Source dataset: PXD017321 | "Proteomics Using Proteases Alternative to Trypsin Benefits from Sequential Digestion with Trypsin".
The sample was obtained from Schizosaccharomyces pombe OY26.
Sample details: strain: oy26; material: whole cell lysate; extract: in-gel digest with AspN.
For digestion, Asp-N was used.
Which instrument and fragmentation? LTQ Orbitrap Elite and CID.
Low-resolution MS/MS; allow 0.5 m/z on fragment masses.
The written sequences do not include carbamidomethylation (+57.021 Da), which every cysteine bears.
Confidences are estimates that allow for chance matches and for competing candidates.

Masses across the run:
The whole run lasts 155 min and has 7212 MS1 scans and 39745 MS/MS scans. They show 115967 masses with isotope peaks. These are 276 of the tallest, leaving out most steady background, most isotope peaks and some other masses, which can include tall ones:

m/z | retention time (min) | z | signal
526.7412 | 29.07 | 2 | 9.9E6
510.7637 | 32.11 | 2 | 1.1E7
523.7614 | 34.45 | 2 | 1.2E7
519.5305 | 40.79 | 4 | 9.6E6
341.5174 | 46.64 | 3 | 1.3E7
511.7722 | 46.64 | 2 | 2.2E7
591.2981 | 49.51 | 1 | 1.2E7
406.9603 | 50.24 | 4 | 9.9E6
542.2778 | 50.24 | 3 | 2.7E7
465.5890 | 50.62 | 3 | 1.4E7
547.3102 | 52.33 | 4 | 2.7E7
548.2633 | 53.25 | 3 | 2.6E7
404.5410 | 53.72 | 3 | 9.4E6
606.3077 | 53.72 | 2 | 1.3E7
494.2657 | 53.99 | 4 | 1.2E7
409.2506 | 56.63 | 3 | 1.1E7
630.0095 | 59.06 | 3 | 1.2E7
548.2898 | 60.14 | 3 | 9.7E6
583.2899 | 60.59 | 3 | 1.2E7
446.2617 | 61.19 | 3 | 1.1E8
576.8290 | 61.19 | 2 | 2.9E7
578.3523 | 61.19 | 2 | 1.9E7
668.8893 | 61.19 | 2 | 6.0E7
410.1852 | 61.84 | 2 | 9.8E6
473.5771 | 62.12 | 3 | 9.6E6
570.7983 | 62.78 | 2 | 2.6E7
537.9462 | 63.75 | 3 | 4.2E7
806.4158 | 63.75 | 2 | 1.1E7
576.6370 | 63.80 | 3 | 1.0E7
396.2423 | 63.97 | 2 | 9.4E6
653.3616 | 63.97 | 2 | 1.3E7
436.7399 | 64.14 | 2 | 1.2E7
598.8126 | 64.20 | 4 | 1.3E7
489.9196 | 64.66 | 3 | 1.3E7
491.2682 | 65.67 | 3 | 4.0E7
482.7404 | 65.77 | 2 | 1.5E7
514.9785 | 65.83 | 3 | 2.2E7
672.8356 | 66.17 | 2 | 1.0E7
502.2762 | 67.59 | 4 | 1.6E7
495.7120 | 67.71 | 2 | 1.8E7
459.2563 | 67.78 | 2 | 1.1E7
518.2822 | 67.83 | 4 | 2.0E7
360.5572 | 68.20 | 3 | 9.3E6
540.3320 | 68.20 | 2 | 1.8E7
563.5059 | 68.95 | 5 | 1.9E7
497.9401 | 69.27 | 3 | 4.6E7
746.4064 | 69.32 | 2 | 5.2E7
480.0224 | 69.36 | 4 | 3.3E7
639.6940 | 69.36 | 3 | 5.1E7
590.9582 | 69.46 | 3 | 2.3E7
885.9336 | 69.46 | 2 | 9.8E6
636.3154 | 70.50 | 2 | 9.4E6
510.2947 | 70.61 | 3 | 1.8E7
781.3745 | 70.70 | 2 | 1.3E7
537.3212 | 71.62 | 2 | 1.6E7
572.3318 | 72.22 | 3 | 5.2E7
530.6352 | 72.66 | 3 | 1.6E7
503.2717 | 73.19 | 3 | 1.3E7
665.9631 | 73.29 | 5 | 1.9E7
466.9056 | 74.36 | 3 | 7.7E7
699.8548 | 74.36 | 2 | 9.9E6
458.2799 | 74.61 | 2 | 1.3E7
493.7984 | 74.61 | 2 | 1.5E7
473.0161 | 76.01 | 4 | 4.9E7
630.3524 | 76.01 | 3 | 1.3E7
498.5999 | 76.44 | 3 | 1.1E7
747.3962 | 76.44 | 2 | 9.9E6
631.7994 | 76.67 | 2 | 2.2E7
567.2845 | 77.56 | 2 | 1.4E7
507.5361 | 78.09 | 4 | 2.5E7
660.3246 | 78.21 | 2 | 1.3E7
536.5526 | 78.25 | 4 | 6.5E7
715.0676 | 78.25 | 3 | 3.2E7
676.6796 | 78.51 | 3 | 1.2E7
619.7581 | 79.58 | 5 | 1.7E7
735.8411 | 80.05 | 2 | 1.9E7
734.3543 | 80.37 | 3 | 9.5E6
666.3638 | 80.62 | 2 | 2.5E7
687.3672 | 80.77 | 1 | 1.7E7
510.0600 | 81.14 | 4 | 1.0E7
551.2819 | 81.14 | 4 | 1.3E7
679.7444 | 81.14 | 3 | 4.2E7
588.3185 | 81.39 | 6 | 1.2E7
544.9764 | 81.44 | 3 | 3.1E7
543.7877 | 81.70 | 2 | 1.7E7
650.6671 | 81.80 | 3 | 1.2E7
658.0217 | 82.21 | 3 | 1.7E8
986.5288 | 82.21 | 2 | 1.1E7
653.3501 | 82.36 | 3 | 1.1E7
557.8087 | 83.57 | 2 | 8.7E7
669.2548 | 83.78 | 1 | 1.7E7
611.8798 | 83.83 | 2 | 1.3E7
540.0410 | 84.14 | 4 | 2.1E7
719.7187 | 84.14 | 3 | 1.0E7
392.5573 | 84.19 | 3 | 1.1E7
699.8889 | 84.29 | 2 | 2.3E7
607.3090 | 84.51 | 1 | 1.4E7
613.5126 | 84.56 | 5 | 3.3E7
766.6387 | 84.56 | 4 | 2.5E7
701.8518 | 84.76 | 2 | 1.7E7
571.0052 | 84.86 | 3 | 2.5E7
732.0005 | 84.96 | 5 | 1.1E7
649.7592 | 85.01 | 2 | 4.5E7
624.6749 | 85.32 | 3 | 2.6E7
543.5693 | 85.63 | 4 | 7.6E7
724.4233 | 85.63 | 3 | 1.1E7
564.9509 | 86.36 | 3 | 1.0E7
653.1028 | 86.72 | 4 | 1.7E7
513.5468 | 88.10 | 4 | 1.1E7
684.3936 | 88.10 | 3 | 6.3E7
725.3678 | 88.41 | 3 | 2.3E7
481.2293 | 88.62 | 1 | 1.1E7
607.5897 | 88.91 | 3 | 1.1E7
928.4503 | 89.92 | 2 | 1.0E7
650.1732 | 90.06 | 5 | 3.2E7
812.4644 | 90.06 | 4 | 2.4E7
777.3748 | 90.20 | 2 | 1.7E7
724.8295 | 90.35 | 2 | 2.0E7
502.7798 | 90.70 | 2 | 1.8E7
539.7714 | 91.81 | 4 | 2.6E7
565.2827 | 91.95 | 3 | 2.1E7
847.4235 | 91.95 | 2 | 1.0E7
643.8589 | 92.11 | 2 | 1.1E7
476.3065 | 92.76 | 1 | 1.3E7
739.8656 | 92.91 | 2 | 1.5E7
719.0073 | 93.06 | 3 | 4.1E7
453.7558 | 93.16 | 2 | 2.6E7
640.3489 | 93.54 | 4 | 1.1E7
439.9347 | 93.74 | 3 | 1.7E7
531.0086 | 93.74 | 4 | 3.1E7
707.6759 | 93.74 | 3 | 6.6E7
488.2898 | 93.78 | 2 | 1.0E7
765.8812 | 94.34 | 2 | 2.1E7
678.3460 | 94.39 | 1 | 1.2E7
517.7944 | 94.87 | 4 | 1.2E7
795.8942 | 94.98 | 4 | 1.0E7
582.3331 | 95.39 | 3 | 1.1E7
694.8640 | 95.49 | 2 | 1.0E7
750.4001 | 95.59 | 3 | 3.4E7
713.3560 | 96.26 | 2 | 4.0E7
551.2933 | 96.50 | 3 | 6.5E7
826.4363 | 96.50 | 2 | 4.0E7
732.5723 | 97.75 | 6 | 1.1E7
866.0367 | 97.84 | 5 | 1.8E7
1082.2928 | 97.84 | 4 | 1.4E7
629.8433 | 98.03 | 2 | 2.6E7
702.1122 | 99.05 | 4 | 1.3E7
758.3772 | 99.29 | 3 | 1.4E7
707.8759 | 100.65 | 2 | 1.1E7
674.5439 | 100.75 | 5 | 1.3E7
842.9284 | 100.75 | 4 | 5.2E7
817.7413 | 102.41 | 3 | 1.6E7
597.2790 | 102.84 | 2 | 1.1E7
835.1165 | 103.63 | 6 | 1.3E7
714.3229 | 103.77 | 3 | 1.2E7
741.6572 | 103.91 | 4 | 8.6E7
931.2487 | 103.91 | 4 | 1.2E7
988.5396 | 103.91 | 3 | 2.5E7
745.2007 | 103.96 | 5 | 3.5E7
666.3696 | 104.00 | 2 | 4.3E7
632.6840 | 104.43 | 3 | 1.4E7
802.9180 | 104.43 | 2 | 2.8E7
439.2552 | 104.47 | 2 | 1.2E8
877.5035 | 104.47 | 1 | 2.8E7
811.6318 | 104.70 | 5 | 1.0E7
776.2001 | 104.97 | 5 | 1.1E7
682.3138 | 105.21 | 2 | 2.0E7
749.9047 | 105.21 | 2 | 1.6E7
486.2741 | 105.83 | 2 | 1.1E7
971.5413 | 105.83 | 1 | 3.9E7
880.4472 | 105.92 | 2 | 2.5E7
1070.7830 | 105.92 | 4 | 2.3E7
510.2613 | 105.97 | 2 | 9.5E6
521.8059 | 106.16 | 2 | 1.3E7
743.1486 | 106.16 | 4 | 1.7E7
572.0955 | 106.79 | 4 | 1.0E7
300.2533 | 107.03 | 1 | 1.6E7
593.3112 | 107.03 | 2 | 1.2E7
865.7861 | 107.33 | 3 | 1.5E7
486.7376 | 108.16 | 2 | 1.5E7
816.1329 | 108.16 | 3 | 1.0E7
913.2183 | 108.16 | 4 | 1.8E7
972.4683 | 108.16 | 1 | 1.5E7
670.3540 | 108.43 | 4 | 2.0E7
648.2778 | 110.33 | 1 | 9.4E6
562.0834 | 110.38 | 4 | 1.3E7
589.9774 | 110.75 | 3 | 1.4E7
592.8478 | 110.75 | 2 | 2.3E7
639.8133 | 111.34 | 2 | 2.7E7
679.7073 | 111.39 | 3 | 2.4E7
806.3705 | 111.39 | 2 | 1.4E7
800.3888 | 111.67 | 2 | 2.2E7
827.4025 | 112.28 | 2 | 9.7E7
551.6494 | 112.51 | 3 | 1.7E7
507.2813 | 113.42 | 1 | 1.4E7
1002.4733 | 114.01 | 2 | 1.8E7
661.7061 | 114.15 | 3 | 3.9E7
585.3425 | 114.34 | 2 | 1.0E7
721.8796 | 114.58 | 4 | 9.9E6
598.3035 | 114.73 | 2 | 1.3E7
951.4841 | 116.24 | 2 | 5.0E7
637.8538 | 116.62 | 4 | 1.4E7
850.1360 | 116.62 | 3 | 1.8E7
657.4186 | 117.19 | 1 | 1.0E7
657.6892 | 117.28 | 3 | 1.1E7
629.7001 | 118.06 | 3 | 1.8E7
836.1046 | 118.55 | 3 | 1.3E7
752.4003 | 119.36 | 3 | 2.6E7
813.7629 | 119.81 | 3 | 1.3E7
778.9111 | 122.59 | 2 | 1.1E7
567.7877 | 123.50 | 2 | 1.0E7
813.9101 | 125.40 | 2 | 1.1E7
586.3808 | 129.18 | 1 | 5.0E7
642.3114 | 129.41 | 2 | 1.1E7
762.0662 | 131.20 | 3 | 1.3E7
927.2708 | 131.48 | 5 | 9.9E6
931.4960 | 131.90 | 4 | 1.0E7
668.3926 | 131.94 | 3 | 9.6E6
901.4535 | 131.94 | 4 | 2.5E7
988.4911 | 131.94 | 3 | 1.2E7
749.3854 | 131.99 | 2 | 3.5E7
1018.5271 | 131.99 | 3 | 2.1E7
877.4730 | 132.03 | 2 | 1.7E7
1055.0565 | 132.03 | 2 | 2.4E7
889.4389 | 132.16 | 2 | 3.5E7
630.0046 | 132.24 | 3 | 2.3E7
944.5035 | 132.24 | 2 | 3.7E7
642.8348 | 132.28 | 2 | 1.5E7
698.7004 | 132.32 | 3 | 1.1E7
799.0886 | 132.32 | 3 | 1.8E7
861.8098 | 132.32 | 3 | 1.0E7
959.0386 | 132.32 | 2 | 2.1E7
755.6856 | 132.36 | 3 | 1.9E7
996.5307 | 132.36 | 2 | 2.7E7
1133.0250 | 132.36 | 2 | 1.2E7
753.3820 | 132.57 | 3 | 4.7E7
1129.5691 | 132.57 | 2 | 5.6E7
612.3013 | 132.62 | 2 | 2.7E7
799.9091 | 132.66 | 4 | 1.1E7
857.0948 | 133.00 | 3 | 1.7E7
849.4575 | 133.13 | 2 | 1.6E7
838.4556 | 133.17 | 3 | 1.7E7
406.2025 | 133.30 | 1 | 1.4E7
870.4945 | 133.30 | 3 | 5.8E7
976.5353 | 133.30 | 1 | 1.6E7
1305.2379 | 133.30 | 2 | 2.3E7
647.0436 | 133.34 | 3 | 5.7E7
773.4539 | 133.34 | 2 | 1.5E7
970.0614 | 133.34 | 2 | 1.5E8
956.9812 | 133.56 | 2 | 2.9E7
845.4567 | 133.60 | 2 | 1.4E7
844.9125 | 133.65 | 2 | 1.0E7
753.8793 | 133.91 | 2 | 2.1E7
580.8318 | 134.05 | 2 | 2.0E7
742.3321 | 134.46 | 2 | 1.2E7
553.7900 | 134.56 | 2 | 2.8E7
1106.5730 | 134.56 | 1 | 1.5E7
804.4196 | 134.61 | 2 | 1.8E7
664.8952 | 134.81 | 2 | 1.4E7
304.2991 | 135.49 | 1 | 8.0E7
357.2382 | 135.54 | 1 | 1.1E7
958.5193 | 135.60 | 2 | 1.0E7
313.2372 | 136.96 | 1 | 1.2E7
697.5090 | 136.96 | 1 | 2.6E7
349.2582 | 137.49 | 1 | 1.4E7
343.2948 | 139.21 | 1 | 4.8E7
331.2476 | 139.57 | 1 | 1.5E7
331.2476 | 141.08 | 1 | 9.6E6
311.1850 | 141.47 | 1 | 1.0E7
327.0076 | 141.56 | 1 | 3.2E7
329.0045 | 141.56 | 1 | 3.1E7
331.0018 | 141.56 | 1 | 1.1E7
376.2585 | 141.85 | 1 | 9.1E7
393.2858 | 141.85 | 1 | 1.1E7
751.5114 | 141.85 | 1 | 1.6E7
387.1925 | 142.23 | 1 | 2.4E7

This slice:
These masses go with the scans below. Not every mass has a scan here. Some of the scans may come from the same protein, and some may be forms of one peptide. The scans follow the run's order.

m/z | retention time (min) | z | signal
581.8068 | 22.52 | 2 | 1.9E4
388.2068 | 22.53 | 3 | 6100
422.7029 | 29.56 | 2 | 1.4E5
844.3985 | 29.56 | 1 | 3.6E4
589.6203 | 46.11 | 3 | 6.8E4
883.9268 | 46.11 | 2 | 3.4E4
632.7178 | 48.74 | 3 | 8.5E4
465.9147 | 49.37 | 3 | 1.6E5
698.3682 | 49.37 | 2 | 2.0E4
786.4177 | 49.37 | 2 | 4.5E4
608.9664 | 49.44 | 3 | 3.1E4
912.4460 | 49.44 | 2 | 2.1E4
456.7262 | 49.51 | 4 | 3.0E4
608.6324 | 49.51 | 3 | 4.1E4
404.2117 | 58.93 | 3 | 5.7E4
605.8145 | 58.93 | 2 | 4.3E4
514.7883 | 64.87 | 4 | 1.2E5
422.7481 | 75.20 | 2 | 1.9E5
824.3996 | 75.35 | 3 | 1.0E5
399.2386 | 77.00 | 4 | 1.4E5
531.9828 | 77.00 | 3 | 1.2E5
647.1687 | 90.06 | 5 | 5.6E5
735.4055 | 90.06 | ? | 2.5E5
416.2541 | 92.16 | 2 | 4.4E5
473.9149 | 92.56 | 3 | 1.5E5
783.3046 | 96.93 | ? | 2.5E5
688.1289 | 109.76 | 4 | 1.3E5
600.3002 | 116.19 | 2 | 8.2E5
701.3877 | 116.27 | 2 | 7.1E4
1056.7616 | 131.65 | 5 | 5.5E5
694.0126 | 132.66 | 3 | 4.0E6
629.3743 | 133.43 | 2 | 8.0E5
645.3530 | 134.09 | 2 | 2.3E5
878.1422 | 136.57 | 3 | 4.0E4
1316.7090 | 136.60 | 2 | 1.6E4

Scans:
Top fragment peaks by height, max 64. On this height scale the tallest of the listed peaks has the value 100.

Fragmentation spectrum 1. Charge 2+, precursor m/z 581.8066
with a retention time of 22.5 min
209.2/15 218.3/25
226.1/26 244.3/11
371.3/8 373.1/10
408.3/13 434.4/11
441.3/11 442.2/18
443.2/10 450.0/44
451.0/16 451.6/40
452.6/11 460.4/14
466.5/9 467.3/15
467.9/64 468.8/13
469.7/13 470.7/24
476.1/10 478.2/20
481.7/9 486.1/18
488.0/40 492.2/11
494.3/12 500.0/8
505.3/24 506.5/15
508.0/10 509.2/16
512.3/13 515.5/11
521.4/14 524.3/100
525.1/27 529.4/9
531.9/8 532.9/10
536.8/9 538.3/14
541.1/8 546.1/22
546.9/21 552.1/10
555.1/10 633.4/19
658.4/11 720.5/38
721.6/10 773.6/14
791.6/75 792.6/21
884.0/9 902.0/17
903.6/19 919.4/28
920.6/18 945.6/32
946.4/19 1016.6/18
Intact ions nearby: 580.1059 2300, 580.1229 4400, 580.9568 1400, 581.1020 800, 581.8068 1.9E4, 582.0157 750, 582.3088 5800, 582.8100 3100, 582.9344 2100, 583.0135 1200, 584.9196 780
Assigned peaks: y2 (218.3), y4 (434.4), y5 (505.3), y6 (633.4), y7 (720.5), y8 (791.6), y9 (919.4), y9++ (460.4), y10++ (524.3), b2 (244.3), b6 (658.4), b9 (945.6), b10 (1016.6), b2-H2O (226.1), b5-H2O (512.3), b10-H2O++ (500.0), y7 13C (721.6), y8 13C (792.6), y9 13C (920.6), b9 13C (946.4)
First choice: DKQASKASEAK (confidence 99%)
Source protein: ATP-dependent RNA helicase drs1 (drs1, Q09903)

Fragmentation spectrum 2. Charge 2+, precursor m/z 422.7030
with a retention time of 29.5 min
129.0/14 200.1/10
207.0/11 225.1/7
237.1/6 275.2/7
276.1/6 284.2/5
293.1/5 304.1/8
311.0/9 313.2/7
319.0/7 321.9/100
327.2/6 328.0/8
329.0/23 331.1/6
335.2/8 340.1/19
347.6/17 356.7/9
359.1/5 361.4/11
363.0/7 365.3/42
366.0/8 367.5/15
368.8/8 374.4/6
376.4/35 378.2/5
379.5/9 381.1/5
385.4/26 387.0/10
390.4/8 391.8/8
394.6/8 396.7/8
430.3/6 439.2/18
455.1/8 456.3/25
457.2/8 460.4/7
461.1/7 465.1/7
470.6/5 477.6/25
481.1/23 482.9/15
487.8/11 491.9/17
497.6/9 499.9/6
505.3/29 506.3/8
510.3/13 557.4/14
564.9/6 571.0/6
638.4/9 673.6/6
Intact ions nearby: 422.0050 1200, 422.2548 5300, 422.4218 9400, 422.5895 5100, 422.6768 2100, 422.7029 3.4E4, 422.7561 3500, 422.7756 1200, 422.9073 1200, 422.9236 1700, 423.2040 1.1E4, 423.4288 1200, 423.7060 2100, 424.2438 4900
Assigned peaks: y2 (207.0), y3 (335.2), y5 (505.3), y6++ (321.9), y7++ (365.3), b3 (340.1), b4 (439.2), b5 (510.3), b6 (638.4), b7++ (385.4), b7-H2O++ (376.4), y5 13C (506.3)
First choice: DSHVAKMG (confidence 99%)
Source protein: Hypoxanthine-guanine phosphoribosyltransferase (hpt1, O13917)

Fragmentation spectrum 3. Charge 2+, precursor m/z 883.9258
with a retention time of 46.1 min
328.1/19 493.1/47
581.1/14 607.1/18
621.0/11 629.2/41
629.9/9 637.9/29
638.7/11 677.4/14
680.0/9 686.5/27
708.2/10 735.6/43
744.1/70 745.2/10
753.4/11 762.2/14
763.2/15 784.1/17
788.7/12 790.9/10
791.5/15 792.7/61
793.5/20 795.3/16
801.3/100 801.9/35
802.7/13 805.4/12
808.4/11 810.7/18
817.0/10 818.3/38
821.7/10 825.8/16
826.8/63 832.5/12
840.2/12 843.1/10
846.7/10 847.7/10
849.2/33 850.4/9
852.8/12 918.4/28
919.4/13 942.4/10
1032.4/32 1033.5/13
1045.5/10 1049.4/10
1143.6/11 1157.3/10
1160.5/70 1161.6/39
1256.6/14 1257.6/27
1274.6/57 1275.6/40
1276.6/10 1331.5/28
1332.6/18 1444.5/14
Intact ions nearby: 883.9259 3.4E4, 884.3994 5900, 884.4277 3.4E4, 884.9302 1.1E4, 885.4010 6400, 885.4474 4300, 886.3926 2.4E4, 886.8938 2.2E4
Assigned peaks: y4 (493.1), y5 (607.1), y7 (849.2), y12++ (762.2), y13++ (826.8), b6 (805.4), b7 (918.4), b8 (1032.4), b9 (1160.5), b10 (1274.6), b10++ (637.9), b11++ (686.5), b12++ (744.1), b13++ (801.3), b9-NH3 (1143.6), b10-H2O (1256.6), b10-NH3 (1257.6), b7 13C (919.4), b8 13C (1033.5), b9 13C (1161.6), b10 13C (1275.6)
First choice: DKYNRQINKNPDDF (confidence 99%)
Source protein: Pre-mRNA-processing factor 39 (prp39, O74970)

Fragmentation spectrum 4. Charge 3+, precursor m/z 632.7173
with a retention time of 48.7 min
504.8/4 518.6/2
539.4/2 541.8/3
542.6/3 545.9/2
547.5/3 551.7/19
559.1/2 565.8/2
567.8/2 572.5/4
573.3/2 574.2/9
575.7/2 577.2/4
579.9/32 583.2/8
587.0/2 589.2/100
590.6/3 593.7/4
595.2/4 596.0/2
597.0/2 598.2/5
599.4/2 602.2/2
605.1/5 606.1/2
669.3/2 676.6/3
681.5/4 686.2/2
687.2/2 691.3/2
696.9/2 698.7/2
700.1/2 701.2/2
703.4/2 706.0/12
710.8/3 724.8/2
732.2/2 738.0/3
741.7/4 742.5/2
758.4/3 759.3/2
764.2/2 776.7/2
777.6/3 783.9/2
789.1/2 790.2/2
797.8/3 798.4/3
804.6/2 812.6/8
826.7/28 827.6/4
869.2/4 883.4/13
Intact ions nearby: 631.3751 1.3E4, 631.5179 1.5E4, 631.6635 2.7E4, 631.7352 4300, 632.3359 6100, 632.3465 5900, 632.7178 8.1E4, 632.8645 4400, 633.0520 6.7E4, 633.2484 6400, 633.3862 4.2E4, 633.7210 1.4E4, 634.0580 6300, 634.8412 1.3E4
Assigned peaks: -
First choice: no reliable match

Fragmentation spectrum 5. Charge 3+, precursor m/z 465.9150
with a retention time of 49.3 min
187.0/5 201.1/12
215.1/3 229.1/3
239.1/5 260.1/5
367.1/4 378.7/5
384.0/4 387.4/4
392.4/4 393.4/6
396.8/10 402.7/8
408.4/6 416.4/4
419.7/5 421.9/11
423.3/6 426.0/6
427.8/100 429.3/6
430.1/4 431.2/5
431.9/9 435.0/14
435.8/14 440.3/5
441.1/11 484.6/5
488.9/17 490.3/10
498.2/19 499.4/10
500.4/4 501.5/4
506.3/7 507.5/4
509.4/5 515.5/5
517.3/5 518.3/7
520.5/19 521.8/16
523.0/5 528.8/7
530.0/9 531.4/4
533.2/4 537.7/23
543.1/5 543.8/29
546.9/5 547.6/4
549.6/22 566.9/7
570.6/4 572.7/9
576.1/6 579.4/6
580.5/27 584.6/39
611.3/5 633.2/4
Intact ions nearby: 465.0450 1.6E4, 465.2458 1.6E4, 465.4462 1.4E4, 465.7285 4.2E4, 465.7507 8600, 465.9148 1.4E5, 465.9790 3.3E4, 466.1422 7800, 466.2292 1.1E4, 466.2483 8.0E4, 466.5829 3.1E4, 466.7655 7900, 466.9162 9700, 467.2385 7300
Assigned peaks: y2 (239.1), y3 (367.1), y4 (498.2), y5 (611.3), y9++ (520.5), y10++ (584.6), b2 (229.1), a2 (201.1), y7++ or y11+++ (427.8)
First choice: DLKKGENIMKYG (confidence 99%)
Source protein: ATP-dependent RNA helicase drs1 (drs1, Q09903)

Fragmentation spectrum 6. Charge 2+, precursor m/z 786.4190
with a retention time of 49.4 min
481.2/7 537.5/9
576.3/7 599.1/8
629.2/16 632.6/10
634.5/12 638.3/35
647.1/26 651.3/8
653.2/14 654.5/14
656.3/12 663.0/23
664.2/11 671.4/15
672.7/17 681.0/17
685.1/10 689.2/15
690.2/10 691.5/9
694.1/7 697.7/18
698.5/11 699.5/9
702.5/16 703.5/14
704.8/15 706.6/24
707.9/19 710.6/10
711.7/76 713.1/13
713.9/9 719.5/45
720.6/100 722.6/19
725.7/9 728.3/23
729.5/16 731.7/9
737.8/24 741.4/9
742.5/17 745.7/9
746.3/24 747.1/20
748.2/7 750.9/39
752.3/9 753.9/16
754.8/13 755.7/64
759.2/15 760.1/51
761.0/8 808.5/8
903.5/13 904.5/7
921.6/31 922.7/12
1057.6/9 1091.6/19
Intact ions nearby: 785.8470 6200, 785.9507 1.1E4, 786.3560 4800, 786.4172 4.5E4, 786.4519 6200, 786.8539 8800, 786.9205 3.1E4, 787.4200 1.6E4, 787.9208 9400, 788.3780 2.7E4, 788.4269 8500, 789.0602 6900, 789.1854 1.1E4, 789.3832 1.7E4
Assigned peaks: -
First choice: no peptide assigned

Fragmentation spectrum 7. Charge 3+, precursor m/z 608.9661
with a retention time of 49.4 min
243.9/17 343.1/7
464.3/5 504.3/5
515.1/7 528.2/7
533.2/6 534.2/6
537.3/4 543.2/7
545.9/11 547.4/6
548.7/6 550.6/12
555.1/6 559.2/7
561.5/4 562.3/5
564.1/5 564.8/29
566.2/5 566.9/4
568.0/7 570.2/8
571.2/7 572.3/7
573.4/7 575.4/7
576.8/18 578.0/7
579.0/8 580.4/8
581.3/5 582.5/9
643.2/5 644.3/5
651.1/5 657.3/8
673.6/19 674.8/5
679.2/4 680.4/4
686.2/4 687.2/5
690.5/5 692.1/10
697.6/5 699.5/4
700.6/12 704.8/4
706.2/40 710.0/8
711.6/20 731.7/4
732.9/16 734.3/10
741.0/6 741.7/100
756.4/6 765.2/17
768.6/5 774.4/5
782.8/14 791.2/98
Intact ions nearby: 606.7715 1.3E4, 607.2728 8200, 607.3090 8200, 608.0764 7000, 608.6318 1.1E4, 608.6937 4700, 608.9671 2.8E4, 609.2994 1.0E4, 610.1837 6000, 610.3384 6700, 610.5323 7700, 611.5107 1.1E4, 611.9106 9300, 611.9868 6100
Assigned peaks: y5 (734.3), y8++ (550.6), y11++ (706.2), y12++ (741.7), y13++ (791.2), b2 (243.9), b3 (343.1), b10++ (545.9), b13++ (765.2), b12-H2O++ (692.1)
First choice: DQVAGRPTHQYFKNY via the M+1 peak (confidence 98%)
Source protein: E3 ubiquitin-protein ligase hel2 (SPCC1223.01, Q76PD2)

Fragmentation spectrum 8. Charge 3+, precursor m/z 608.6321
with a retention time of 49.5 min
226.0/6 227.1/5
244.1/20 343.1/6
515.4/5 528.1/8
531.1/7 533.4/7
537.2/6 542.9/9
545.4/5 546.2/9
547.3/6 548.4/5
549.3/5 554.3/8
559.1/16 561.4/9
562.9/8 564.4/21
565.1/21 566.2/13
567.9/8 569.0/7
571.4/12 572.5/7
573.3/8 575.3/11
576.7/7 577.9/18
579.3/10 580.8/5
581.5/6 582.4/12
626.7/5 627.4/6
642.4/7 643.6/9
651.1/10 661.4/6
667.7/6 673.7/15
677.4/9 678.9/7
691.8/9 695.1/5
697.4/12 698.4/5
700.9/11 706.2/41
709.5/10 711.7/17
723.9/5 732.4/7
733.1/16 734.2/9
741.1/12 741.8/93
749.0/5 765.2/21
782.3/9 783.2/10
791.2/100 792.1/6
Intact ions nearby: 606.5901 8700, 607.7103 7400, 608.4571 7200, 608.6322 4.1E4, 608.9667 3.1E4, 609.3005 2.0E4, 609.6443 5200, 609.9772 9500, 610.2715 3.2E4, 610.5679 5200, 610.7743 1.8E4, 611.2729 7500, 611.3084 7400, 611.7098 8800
Assigned peaks: y4 (571.4), y10++ (677.4), y11++ (706.2), y12++ (741.8), y13++ (791.2), b2 (244.1), b3 (343.1), b10++ (546.2), b12++ (700.9), b13++ (765.2), y4-NH3 (554.3)
First choice: DQVAGRPTHQYFKNY (confidence 99%)
Source protein: E3 ubiquitin-protein ligase hel2 (SPCC1223.01, Q76PD2)

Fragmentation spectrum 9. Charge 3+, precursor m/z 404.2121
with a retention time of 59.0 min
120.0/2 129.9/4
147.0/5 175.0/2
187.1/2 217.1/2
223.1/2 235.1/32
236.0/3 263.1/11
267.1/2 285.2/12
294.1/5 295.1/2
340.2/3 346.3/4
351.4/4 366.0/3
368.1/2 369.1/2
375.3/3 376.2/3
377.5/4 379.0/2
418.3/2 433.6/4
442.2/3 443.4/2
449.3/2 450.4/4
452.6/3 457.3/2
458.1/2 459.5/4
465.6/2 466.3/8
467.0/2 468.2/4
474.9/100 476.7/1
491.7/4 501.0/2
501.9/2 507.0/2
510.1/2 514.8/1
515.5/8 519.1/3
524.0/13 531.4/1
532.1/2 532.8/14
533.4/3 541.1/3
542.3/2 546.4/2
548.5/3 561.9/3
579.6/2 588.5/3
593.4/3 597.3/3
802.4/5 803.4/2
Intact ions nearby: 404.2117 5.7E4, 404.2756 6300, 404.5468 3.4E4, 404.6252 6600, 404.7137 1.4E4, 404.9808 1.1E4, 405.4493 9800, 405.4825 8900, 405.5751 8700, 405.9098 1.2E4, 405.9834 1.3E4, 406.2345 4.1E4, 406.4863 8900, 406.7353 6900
Assigned peaks: y1 (147.0), y2 (294.1), y8++ (474.9), y9++ (548.5), b2 (263.1), b9++ (532.8), b9-H2O++ (524.0), a2 (235.1)
First choice: DFGKNKNLFQ (confidence 90%)
Source protein: Dolichyl-diphosphooligosaccharide--protein glycosyltransferase subunit 3 (ost3, Q8TFH3)

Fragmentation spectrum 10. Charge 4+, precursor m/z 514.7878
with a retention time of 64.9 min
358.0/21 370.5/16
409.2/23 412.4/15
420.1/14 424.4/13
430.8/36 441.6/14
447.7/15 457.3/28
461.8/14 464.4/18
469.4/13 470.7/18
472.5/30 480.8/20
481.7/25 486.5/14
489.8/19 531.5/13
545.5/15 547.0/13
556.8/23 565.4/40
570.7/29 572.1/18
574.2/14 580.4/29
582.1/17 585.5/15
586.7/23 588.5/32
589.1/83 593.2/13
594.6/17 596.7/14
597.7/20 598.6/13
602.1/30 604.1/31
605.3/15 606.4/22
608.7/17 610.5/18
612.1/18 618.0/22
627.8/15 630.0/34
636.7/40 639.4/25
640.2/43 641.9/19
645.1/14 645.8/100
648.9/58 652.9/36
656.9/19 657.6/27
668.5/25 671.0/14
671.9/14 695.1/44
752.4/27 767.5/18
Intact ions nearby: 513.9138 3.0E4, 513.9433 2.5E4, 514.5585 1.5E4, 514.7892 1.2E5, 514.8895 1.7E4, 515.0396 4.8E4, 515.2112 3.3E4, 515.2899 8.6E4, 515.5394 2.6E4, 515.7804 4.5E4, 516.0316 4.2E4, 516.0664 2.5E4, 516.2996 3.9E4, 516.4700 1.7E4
Assigned peaks: y7 (752.4), y10++ (545.5), y11++ (589.1), y12++ (645.8), y12+++ (430.8), y13++ (695.1), b5 (469.4), b7 (668.5), b8 (767.5), b13++ (652.9)
First choice: GIKGLAQVLSEHAPASVKHN (confidence 99%)
Source protein: Flap endonuclease 1 (rad2, P39750)

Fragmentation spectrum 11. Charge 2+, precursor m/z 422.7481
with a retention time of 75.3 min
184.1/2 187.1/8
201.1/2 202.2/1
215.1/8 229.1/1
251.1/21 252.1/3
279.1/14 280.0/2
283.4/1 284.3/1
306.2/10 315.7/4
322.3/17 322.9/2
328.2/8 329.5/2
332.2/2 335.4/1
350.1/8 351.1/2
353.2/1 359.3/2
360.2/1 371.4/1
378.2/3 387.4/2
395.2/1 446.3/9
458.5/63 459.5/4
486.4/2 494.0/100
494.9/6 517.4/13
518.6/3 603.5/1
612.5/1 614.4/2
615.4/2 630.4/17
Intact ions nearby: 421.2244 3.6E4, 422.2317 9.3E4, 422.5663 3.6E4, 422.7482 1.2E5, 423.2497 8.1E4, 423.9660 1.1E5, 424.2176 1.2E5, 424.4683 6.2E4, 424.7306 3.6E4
Assigned peaks: y3 (359.3), y4 (446.3), y5 (517.4), y6 (630.4), y6++ (315.7), b2 (215.1), b3 (328.2), b7++ (378.2), a2 (187.1), y5 13C (518.6)
First choice: DVLASIRA (confidence 95%); alternatively DVLASAIR (confidence 5%)
Source protein: Pre-mRNA-processing factor 39 (prp39, O74970)

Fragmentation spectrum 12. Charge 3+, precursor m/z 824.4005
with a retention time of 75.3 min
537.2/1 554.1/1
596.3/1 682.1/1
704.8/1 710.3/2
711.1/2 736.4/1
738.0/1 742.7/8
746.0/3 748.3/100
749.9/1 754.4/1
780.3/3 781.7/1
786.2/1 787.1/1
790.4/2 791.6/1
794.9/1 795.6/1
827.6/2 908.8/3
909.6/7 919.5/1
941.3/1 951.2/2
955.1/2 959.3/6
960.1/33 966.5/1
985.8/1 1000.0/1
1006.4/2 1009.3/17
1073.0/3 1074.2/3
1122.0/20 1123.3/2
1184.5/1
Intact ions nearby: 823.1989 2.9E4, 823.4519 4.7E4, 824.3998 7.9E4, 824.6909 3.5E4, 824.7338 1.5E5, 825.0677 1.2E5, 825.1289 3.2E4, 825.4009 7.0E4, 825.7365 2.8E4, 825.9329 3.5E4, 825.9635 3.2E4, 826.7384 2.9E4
Assigned peaks: y7 (790.4), y13++ (710.3), y14++ (746.0), y16++ (908.8), y17++ (959.3), y18++ (1009.3), y19++ (1073.0), y20++ (1122.0), y20+++ (748.3), y7 13C (791.6)
First choice: DNPQVTYYAGNNKSEFLTNAPK (confidence 99%)
Source protein: Methylenetetrahydrofolate reductase 2 (met11, O74927)

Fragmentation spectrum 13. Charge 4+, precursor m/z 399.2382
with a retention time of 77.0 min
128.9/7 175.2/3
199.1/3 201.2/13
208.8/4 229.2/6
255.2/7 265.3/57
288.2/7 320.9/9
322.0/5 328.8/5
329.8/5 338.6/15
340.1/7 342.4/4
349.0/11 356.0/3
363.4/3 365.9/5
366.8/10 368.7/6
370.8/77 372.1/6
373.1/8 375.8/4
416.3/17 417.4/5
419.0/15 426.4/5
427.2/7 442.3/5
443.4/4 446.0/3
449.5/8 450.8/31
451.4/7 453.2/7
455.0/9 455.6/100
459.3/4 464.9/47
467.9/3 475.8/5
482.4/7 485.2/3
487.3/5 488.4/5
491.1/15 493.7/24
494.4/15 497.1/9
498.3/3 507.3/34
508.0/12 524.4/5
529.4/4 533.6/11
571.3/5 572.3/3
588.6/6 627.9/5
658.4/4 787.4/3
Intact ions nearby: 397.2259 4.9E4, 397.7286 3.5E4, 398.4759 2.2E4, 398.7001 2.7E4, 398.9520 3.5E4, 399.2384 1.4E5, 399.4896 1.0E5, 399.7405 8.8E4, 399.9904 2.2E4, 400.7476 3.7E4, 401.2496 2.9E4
Assigned peaks: y2 (288.2), y3 (416.3), y4 (529.4), y4++ (265.3), y5 (658.4), y6 (787.4), y7++ (450.8), y8++ (507.3), y9++ (571.3), y10++ (627.9), y10+++ (419.0), y11+++ (464.9), y12+++ (493.7), b3 (340.1), b4 (453.2), b9++ (533.6), a2 (175.2), y8+++ or b6-H2O++ (338.6), y3 13C (417.4)
First choice: DSHIKLIEELKRL (confidence 99%)
Source protein: U4/U6 snRNA-associated-splicing factor prp24 (prp24, Q9USY2)

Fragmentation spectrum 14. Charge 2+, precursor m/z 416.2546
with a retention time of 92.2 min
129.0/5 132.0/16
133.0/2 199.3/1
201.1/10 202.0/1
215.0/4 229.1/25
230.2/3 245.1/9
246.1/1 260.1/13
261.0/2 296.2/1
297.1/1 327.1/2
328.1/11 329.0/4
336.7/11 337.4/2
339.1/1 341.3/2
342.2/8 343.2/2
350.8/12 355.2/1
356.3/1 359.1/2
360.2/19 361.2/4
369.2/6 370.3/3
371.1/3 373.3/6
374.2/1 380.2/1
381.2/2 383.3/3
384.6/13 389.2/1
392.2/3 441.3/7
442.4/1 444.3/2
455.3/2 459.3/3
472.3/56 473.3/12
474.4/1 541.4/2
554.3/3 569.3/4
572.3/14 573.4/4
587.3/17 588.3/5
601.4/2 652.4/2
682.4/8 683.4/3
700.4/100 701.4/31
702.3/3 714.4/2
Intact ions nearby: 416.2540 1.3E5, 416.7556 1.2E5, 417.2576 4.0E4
Assigned peaks: y1 (132.0), y2 (245.1), y3 (360.2), y4 (459.3), y5 (572.3), y6 (700.4), b2 (260.1), b3 (373.3), b4 (472.3), b5 (587.3), y4-H2O (441.3), y5-H2O (554.3), b4-NH3 (455.3), b5-H2O (569.3), y6++ or b6++ (350.8), y6-H2O or b6-H2O (682.4), y3 13C (361.2), b3 13C (374.2), y4-H2O 13C (442.4), b4 13C (473.3), y5 13C (573.4), b5 13C (588.3), y6 13C (701.4)
First choice: MKIVDLI (confidence 60%); alternatively KMIVDLI (confidence 35%)
Source protein: Methylenetetrahydrofolate reductase 2 (met11, O74927), if the peptide is right

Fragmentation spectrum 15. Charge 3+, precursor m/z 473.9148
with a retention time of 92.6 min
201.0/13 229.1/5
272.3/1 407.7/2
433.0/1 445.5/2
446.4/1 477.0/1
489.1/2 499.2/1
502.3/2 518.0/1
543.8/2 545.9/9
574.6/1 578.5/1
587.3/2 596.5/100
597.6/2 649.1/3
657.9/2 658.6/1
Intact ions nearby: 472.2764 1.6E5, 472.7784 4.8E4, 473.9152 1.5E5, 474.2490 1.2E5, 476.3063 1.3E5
Assigned peaks: y9++ (545.9), y10++ (596.5), b2 (229.1), y10-H2O++ (587.3), b11-H2O++ (649.1), a2 (201.0)
First choice: DITSLFQKHIMS (confidence 90%)
Source protein: Methylenetetrahydrofolate reductase 2 (met11, O74927)

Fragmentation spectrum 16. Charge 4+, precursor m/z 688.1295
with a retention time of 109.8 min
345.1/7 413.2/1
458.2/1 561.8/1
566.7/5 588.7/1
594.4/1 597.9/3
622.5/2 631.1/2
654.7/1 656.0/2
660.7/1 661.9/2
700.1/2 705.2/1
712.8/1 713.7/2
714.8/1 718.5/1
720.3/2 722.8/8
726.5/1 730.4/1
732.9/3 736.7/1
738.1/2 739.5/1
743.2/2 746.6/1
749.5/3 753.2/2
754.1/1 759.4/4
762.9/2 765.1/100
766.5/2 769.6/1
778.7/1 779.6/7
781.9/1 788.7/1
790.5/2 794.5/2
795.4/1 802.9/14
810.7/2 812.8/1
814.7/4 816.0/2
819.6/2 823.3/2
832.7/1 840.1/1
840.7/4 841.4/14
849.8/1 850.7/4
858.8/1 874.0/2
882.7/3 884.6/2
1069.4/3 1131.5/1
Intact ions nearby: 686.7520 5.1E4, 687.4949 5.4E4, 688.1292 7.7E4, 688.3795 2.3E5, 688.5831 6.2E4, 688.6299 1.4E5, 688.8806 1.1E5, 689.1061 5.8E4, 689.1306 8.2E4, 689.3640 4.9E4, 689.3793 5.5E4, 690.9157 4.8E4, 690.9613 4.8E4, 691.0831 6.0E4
Assigned peaks: y12++ (722.8), y14++ (814.7), y20+++ (765.1), y21+++ (802.9), b3 (345.1)
First choice: DNDLPVRIQAALALQPLMRHLEVH (confidence 99%)
Source protein: Probable importin c550.11 (SPCC550.11, O59809)

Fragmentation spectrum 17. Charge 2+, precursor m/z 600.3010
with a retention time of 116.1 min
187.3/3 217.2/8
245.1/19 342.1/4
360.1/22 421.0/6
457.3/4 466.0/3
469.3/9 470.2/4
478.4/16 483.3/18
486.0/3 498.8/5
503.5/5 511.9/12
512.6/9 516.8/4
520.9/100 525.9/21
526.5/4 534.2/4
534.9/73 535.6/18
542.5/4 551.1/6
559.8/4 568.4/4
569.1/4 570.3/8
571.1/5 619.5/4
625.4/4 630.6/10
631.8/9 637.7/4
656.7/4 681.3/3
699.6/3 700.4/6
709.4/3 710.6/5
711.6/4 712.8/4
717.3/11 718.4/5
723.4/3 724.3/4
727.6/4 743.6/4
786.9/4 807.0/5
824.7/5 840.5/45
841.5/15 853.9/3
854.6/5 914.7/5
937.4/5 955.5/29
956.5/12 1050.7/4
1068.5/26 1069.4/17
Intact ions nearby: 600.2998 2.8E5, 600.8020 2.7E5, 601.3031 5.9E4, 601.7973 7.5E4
Assigned peaks: y4 (483.3), y6 (743.6), y7 (840.5), b2 (245.1), b3 (360.1), b5 (570.3), b6 (717.3), b9 (1068.5), b9++ (534.9), b3-H2O (342.1), b9-H2O++ (525.9), a2 (217.2), y8-H2O++ or b8-H2O++ (469.3), y8++ or b8++ (478.4), y8 or b8 (955.5), b6 13C (718.4), y7 13C (841.5), b9 13C (1069.4)
First choice: DEDPLFHTLL (confidence 99%)
Source protein: Probable importin c550.11 (SPCC550.11, O59809)

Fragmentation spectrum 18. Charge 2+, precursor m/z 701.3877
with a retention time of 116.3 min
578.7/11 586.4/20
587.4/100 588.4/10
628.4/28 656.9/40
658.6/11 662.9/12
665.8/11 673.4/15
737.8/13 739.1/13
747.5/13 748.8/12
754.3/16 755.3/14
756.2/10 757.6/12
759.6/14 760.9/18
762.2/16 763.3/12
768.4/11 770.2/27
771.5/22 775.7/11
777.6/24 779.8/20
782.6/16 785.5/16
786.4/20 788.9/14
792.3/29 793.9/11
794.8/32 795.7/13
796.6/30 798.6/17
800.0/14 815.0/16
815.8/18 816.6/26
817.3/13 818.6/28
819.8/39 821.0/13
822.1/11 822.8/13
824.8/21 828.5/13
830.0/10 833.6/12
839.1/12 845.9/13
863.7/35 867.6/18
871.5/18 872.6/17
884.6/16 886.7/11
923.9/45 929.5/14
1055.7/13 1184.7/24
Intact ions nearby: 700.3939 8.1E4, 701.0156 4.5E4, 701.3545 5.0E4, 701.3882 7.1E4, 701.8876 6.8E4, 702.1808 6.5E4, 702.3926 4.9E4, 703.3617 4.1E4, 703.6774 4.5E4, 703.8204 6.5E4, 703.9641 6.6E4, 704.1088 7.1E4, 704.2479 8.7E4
Assigned peaks: y8 (816.6), y9 (929.5), y11++ (587.4), b5 (586.4), b7 (828.5), b9 (1055.7), b10 (1184.7), b12++ (656.9)
First choice: DIPFLIEKVEAGA (confidence 90%)
Source protein: Methylenetetrahydrofolate reductase 2 (met11, O74927)

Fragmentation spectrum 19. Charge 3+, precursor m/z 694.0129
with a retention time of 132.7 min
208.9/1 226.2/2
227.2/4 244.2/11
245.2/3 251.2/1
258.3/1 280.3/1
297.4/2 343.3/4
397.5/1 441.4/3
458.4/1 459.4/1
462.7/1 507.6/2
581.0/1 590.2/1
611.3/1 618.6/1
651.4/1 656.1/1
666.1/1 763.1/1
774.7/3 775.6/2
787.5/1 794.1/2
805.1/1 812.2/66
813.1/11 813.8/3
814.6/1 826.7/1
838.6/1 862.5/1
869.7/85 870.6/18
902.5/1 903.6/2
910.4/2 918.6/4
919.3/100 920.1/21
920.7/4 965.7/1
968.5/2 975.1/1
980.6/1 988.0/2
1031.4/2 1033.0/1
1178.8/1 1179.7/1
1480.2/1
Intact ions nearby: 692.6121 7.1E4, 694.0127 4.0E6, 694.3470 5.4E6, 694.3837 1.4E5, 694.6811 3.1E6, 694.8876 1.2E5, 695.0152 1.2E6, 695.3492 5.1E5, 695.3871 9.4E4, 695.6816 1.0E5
Assigned peaks: y6 (774.7), y13++ (812.2), y14++ (869.7), y15++ (919.3), b2 (244.2), b3 (343.3), b2-H2O (226.2), b2-NH3 (227.2), b4-NH3 (441.4), y6 13C (775.6)
First choice: DQVDPFSLFQEFMVHLK (confidence 99%)
Source protein: Probable importin c550.11 (SPCC550.11, O59809)

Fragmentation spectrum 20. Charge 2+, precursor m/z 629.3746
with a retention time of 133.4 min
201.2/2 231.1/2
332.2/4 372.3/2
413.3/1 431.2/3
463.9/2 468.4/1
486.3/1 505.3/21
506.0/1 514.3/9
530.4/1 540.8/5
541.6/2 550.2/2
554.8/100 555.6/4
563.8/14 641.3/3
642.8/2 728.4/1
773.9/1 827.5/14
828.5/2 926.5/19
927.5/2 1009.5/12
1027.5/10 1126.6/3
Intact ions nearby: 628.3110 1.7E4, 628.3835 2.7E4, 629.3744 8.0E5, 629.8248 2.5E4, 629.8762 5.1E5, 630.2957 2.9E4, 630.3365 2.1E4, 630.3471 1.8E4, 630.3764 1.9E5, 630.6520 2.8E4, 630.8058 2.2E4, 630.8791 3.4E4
Assigned peaks: y3 (332.2), y4 (431.2), b5 (641.3), b6 (728.4), b7 (827.5), b8 (926.5), b9 (1027.5), b9++ (514.3), b10 (1126.6), b10++ (563.8), b9-H2O (1009.5), b9-H2O++ (505.3), b10-H2O++ (554.8), b7 13C (828.5), b8 13C (927.5)
First choice: [+42.0106]-TDLLRSVVTVI (confidence 99%)
Source protein: Filaggrin-2 (FLG2, Q5D862, Homo sapiens), a common contaminant

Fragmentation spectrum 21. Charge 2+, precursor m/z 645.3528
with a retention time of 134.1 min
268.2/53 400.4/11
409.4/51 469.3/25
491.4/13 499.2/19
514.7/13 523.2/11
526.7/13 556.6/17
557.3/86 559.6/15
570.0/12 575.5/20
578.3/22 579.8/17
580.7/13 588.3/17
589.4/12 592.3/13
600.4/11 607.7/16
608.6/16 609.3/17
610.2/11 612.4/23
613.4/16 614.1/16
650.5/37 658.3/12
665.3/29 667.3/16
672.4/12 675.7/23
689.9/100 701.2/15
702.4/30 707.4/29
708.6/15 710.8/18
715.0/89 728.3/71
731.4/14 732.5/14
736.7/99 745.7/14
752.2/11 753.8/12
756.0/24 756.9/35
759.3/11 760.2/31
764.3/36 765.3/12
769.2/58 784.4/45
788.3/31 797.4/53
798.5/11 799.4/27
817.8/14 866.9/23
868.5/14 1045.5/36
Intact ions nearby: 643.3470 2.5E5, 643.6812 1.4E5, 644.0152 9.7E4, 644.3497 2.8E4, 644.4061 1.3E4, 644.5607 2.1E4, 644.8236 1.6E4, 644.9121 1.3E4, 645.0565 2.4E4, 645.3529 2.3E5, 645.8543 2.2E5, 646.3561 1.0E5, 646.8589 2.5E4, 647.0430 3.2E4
Assigned peaks: -
First choice: unassigned

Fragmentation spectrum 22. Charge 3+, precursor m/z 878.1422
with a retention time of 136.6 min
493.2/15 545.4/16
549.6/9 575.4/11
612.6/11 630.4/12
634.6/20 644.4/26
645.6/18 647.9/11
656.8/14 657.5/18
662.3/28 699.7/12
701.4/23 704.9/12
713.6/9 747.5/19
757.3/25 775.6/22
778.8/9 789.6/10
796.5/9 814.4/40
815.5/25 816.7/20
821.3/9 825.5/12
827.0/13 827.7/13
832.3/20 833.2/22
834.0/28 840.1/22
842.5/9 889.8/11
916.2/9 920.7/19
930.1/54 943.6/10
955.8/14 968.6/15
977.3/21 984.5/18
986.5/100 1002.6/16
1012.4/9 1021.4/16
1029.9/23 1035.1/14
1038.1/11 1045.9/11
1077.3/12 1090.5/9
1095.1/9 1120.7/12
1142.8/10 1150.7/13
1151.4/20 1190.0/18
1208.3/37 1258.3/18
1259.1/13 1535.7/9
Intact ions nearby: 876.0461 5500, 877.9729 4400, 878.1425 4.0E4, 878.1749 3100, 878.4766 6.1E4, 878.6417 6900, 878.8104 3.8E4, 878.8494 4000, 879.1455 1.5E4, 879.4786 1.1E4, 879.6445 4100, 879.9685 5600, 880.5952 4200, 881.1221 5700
Assigned peaks: y5 (575.4), y6 (662.3), y10 (1120.7), y14 (1535.7), b6 (630.4), b7 (701.4), b8 (814.4), b10 (984.5), b11++ (549.6), b13++ (656.8), b14++ (713.6), b19++ (986.5), b20++ (1029.9), b22++ (1150.7), b24++ (1258.3), y6-H2O (644.4), y9-NH3 (1002.6), b13-H2O++ (647.9), b18-H2O++ (920.7), b15++ or y7-H2O (757.3), b8 13C (815.5)
First choice: DDKSIAAIGILNTLSTMILSLENTV (confidence 99%)
Source protein: Probable importin c550.11 (SPCC550.11, O59809)

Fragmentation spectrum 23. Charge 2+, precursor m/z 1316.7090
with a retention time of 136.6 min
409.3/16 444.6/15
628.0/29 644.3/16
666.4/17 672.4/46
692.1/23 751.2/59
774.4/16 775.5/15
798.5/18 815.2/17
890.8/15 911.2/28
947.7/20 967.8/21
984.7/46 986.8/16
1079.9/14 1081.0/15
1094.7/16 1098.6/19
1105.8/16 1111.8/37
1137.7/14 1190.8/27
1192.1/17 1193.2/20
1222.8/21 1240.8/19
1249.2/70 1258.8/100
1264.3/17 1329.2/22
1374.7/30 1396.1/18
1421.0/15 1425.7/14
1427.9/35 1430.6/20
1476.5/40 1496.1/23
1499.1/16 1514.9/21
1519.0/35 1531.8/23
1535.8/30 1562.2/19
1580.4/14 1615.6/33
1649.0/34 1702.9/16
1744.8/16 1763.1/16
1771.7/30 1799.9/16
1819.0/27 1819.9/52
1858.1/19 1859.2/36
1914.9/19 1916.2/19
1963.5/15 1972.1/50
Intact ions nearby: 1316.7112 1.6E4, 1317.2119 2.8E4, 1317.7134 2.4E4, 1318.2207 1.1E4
Assigned peaks: y14 (1535.8), y15 (1649.0), y17 (1819.0), b10 (984.7), b14 (1425.7), b17 (1744.8), b18 (1858.1), y6-H2O (644.3), y11-NH3 (1190.8)
First choice: DDKSIAAIGILNTLSTMILSLENTV (confidence 90%)
Source protein: Probable importin c550.11 (SPCC550.11, O59809)

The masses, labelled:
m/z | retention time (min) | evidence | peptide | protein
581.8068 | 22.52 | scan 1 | DKQASKASEAK | drs1
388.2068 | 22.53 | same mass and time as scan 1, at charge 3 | DKQASKASEAK | drs1
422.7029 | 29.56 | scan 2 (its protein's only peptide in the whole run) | DSHVAKMG | hpt1 (rests on one peptide)
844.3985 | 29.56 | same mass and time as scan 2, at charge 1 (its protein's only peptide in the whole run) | DSHVAKMG | hpt1 (rests on one peptide)
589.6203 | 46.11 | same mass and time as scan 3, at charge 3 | DKYNRQINKNPDDF | prp39
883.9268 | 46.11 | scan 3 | DKYNRQINKNPDDF | prp39
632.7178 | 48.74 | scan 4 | unknown | -
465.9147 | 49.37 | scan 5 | DLKKGENIMKYG | drs1
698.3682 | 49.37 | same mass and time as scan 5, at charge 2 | DLKKGENIMKYG | drs1
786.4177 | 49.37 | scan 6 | unknown | -
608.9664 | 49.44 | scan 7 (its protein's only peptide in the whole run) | DQVAGRPTHQYFKNY via the M+1 peak | SPCC1223.01 (rests on one peptide)
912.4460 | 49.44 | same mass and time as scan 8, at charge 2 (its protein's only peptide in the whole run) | DQVAGRPTHQYFKNY | SPCC1223.01 (rests on one peptide)
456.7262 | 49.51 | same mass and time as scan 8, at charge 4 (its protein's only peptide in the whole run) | DQVAGRPTHQYFKNY | SPCC1223.01 (rests on one peptide)
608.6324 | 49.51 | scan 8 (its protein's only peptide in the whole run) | DQVAGRPTHQYFKNY | SPCC1223.01 (rests on one peptide)
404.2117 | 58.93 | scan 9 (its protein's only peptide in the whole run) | DFGKNKNLFQ | ost3 (rests on one peptide)
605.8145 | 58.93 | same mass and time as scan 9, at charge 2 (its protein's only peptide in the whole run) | DFGKNKNLFQ | ost3 (rests on one peptide)
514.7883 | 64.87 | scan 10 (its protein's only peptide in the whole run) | GIKGLAQVLSEHAPASVKHN | rad2 (rests on one peptide)
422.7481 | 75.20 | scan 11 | DVLASIRA | prp39
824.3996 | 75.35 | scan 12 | DNPQVTYYAGNNKSEFLTNAPK | met11
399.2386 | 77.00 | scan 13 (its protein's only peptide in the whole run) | DSHIKLIEELKRL | prp24 (rests on one peptide)
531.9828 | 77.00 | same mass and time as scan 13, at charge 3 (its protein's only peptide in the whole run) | DSHIKLIEELKRL | prp24 (rests on one peptide)
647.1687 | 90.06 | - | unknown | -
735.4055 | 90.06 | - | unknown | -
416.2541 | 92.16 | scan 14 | MKIVDLI (uncertain) | met11, if the peptide is right
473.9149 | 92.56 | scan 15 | DITSLFQKHIMS | met11
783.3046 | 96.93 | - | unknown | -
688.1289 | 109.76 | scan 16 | DNDLPVRIQAALALQPLMRHLEVH | SPCC550.11
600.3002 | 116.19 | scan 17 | DEDPLFHTLL | SPCC550.11
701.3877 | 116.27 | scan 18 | DIPFLIEKVEAGA | met11
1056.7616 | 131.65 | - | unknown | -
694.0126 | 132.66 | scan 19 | DQVDPFSLFQEFMVHLK | SPCC550.11
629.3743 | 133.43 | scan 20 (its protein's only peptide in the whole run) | [+42.0106]-TDLLRSVVTVI | FLG2 of Homo sapiens, a contaminant (rests on one peptide)
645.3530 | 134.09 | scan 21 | unknown | -
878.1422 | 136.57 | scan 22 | DDKSIAAIGILNTLSTMILSLENTV | SPCC550.11
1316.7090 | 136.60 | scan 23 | DDKSIAAIGILNTLSTMILSLENTV | SPCC550.11

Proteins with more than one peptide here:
- Scans 1 and 5: 2 peptides of ATP-dependent RNA helicase drs1 (drs1, Q09903). These scans cover residues 673-684 and 701-711 of its 754 residues.
- Scans 3 and 11: 2 peptides of Pre-mRNA-processing factor 39 (prp39, O74970). These scans cover residues 15-28 and 201-208 of its 612 residues.
- Scans 12, 15 and 18: 3 peptides of Methylenetetrahydrofolate reductase 2 (met11, O74927). These scans cover residues 172-184, 440-451 and 534-555 of its 641 residues. Scan 14 may belong here too.
- Scans 16, 17, 19, 22 and 23: 4 peptides of Probable importin c550.11 (SPCC550.11, O59809). These scans cover residues 516-539, 617-641 and 963-989 of its 1029 residues.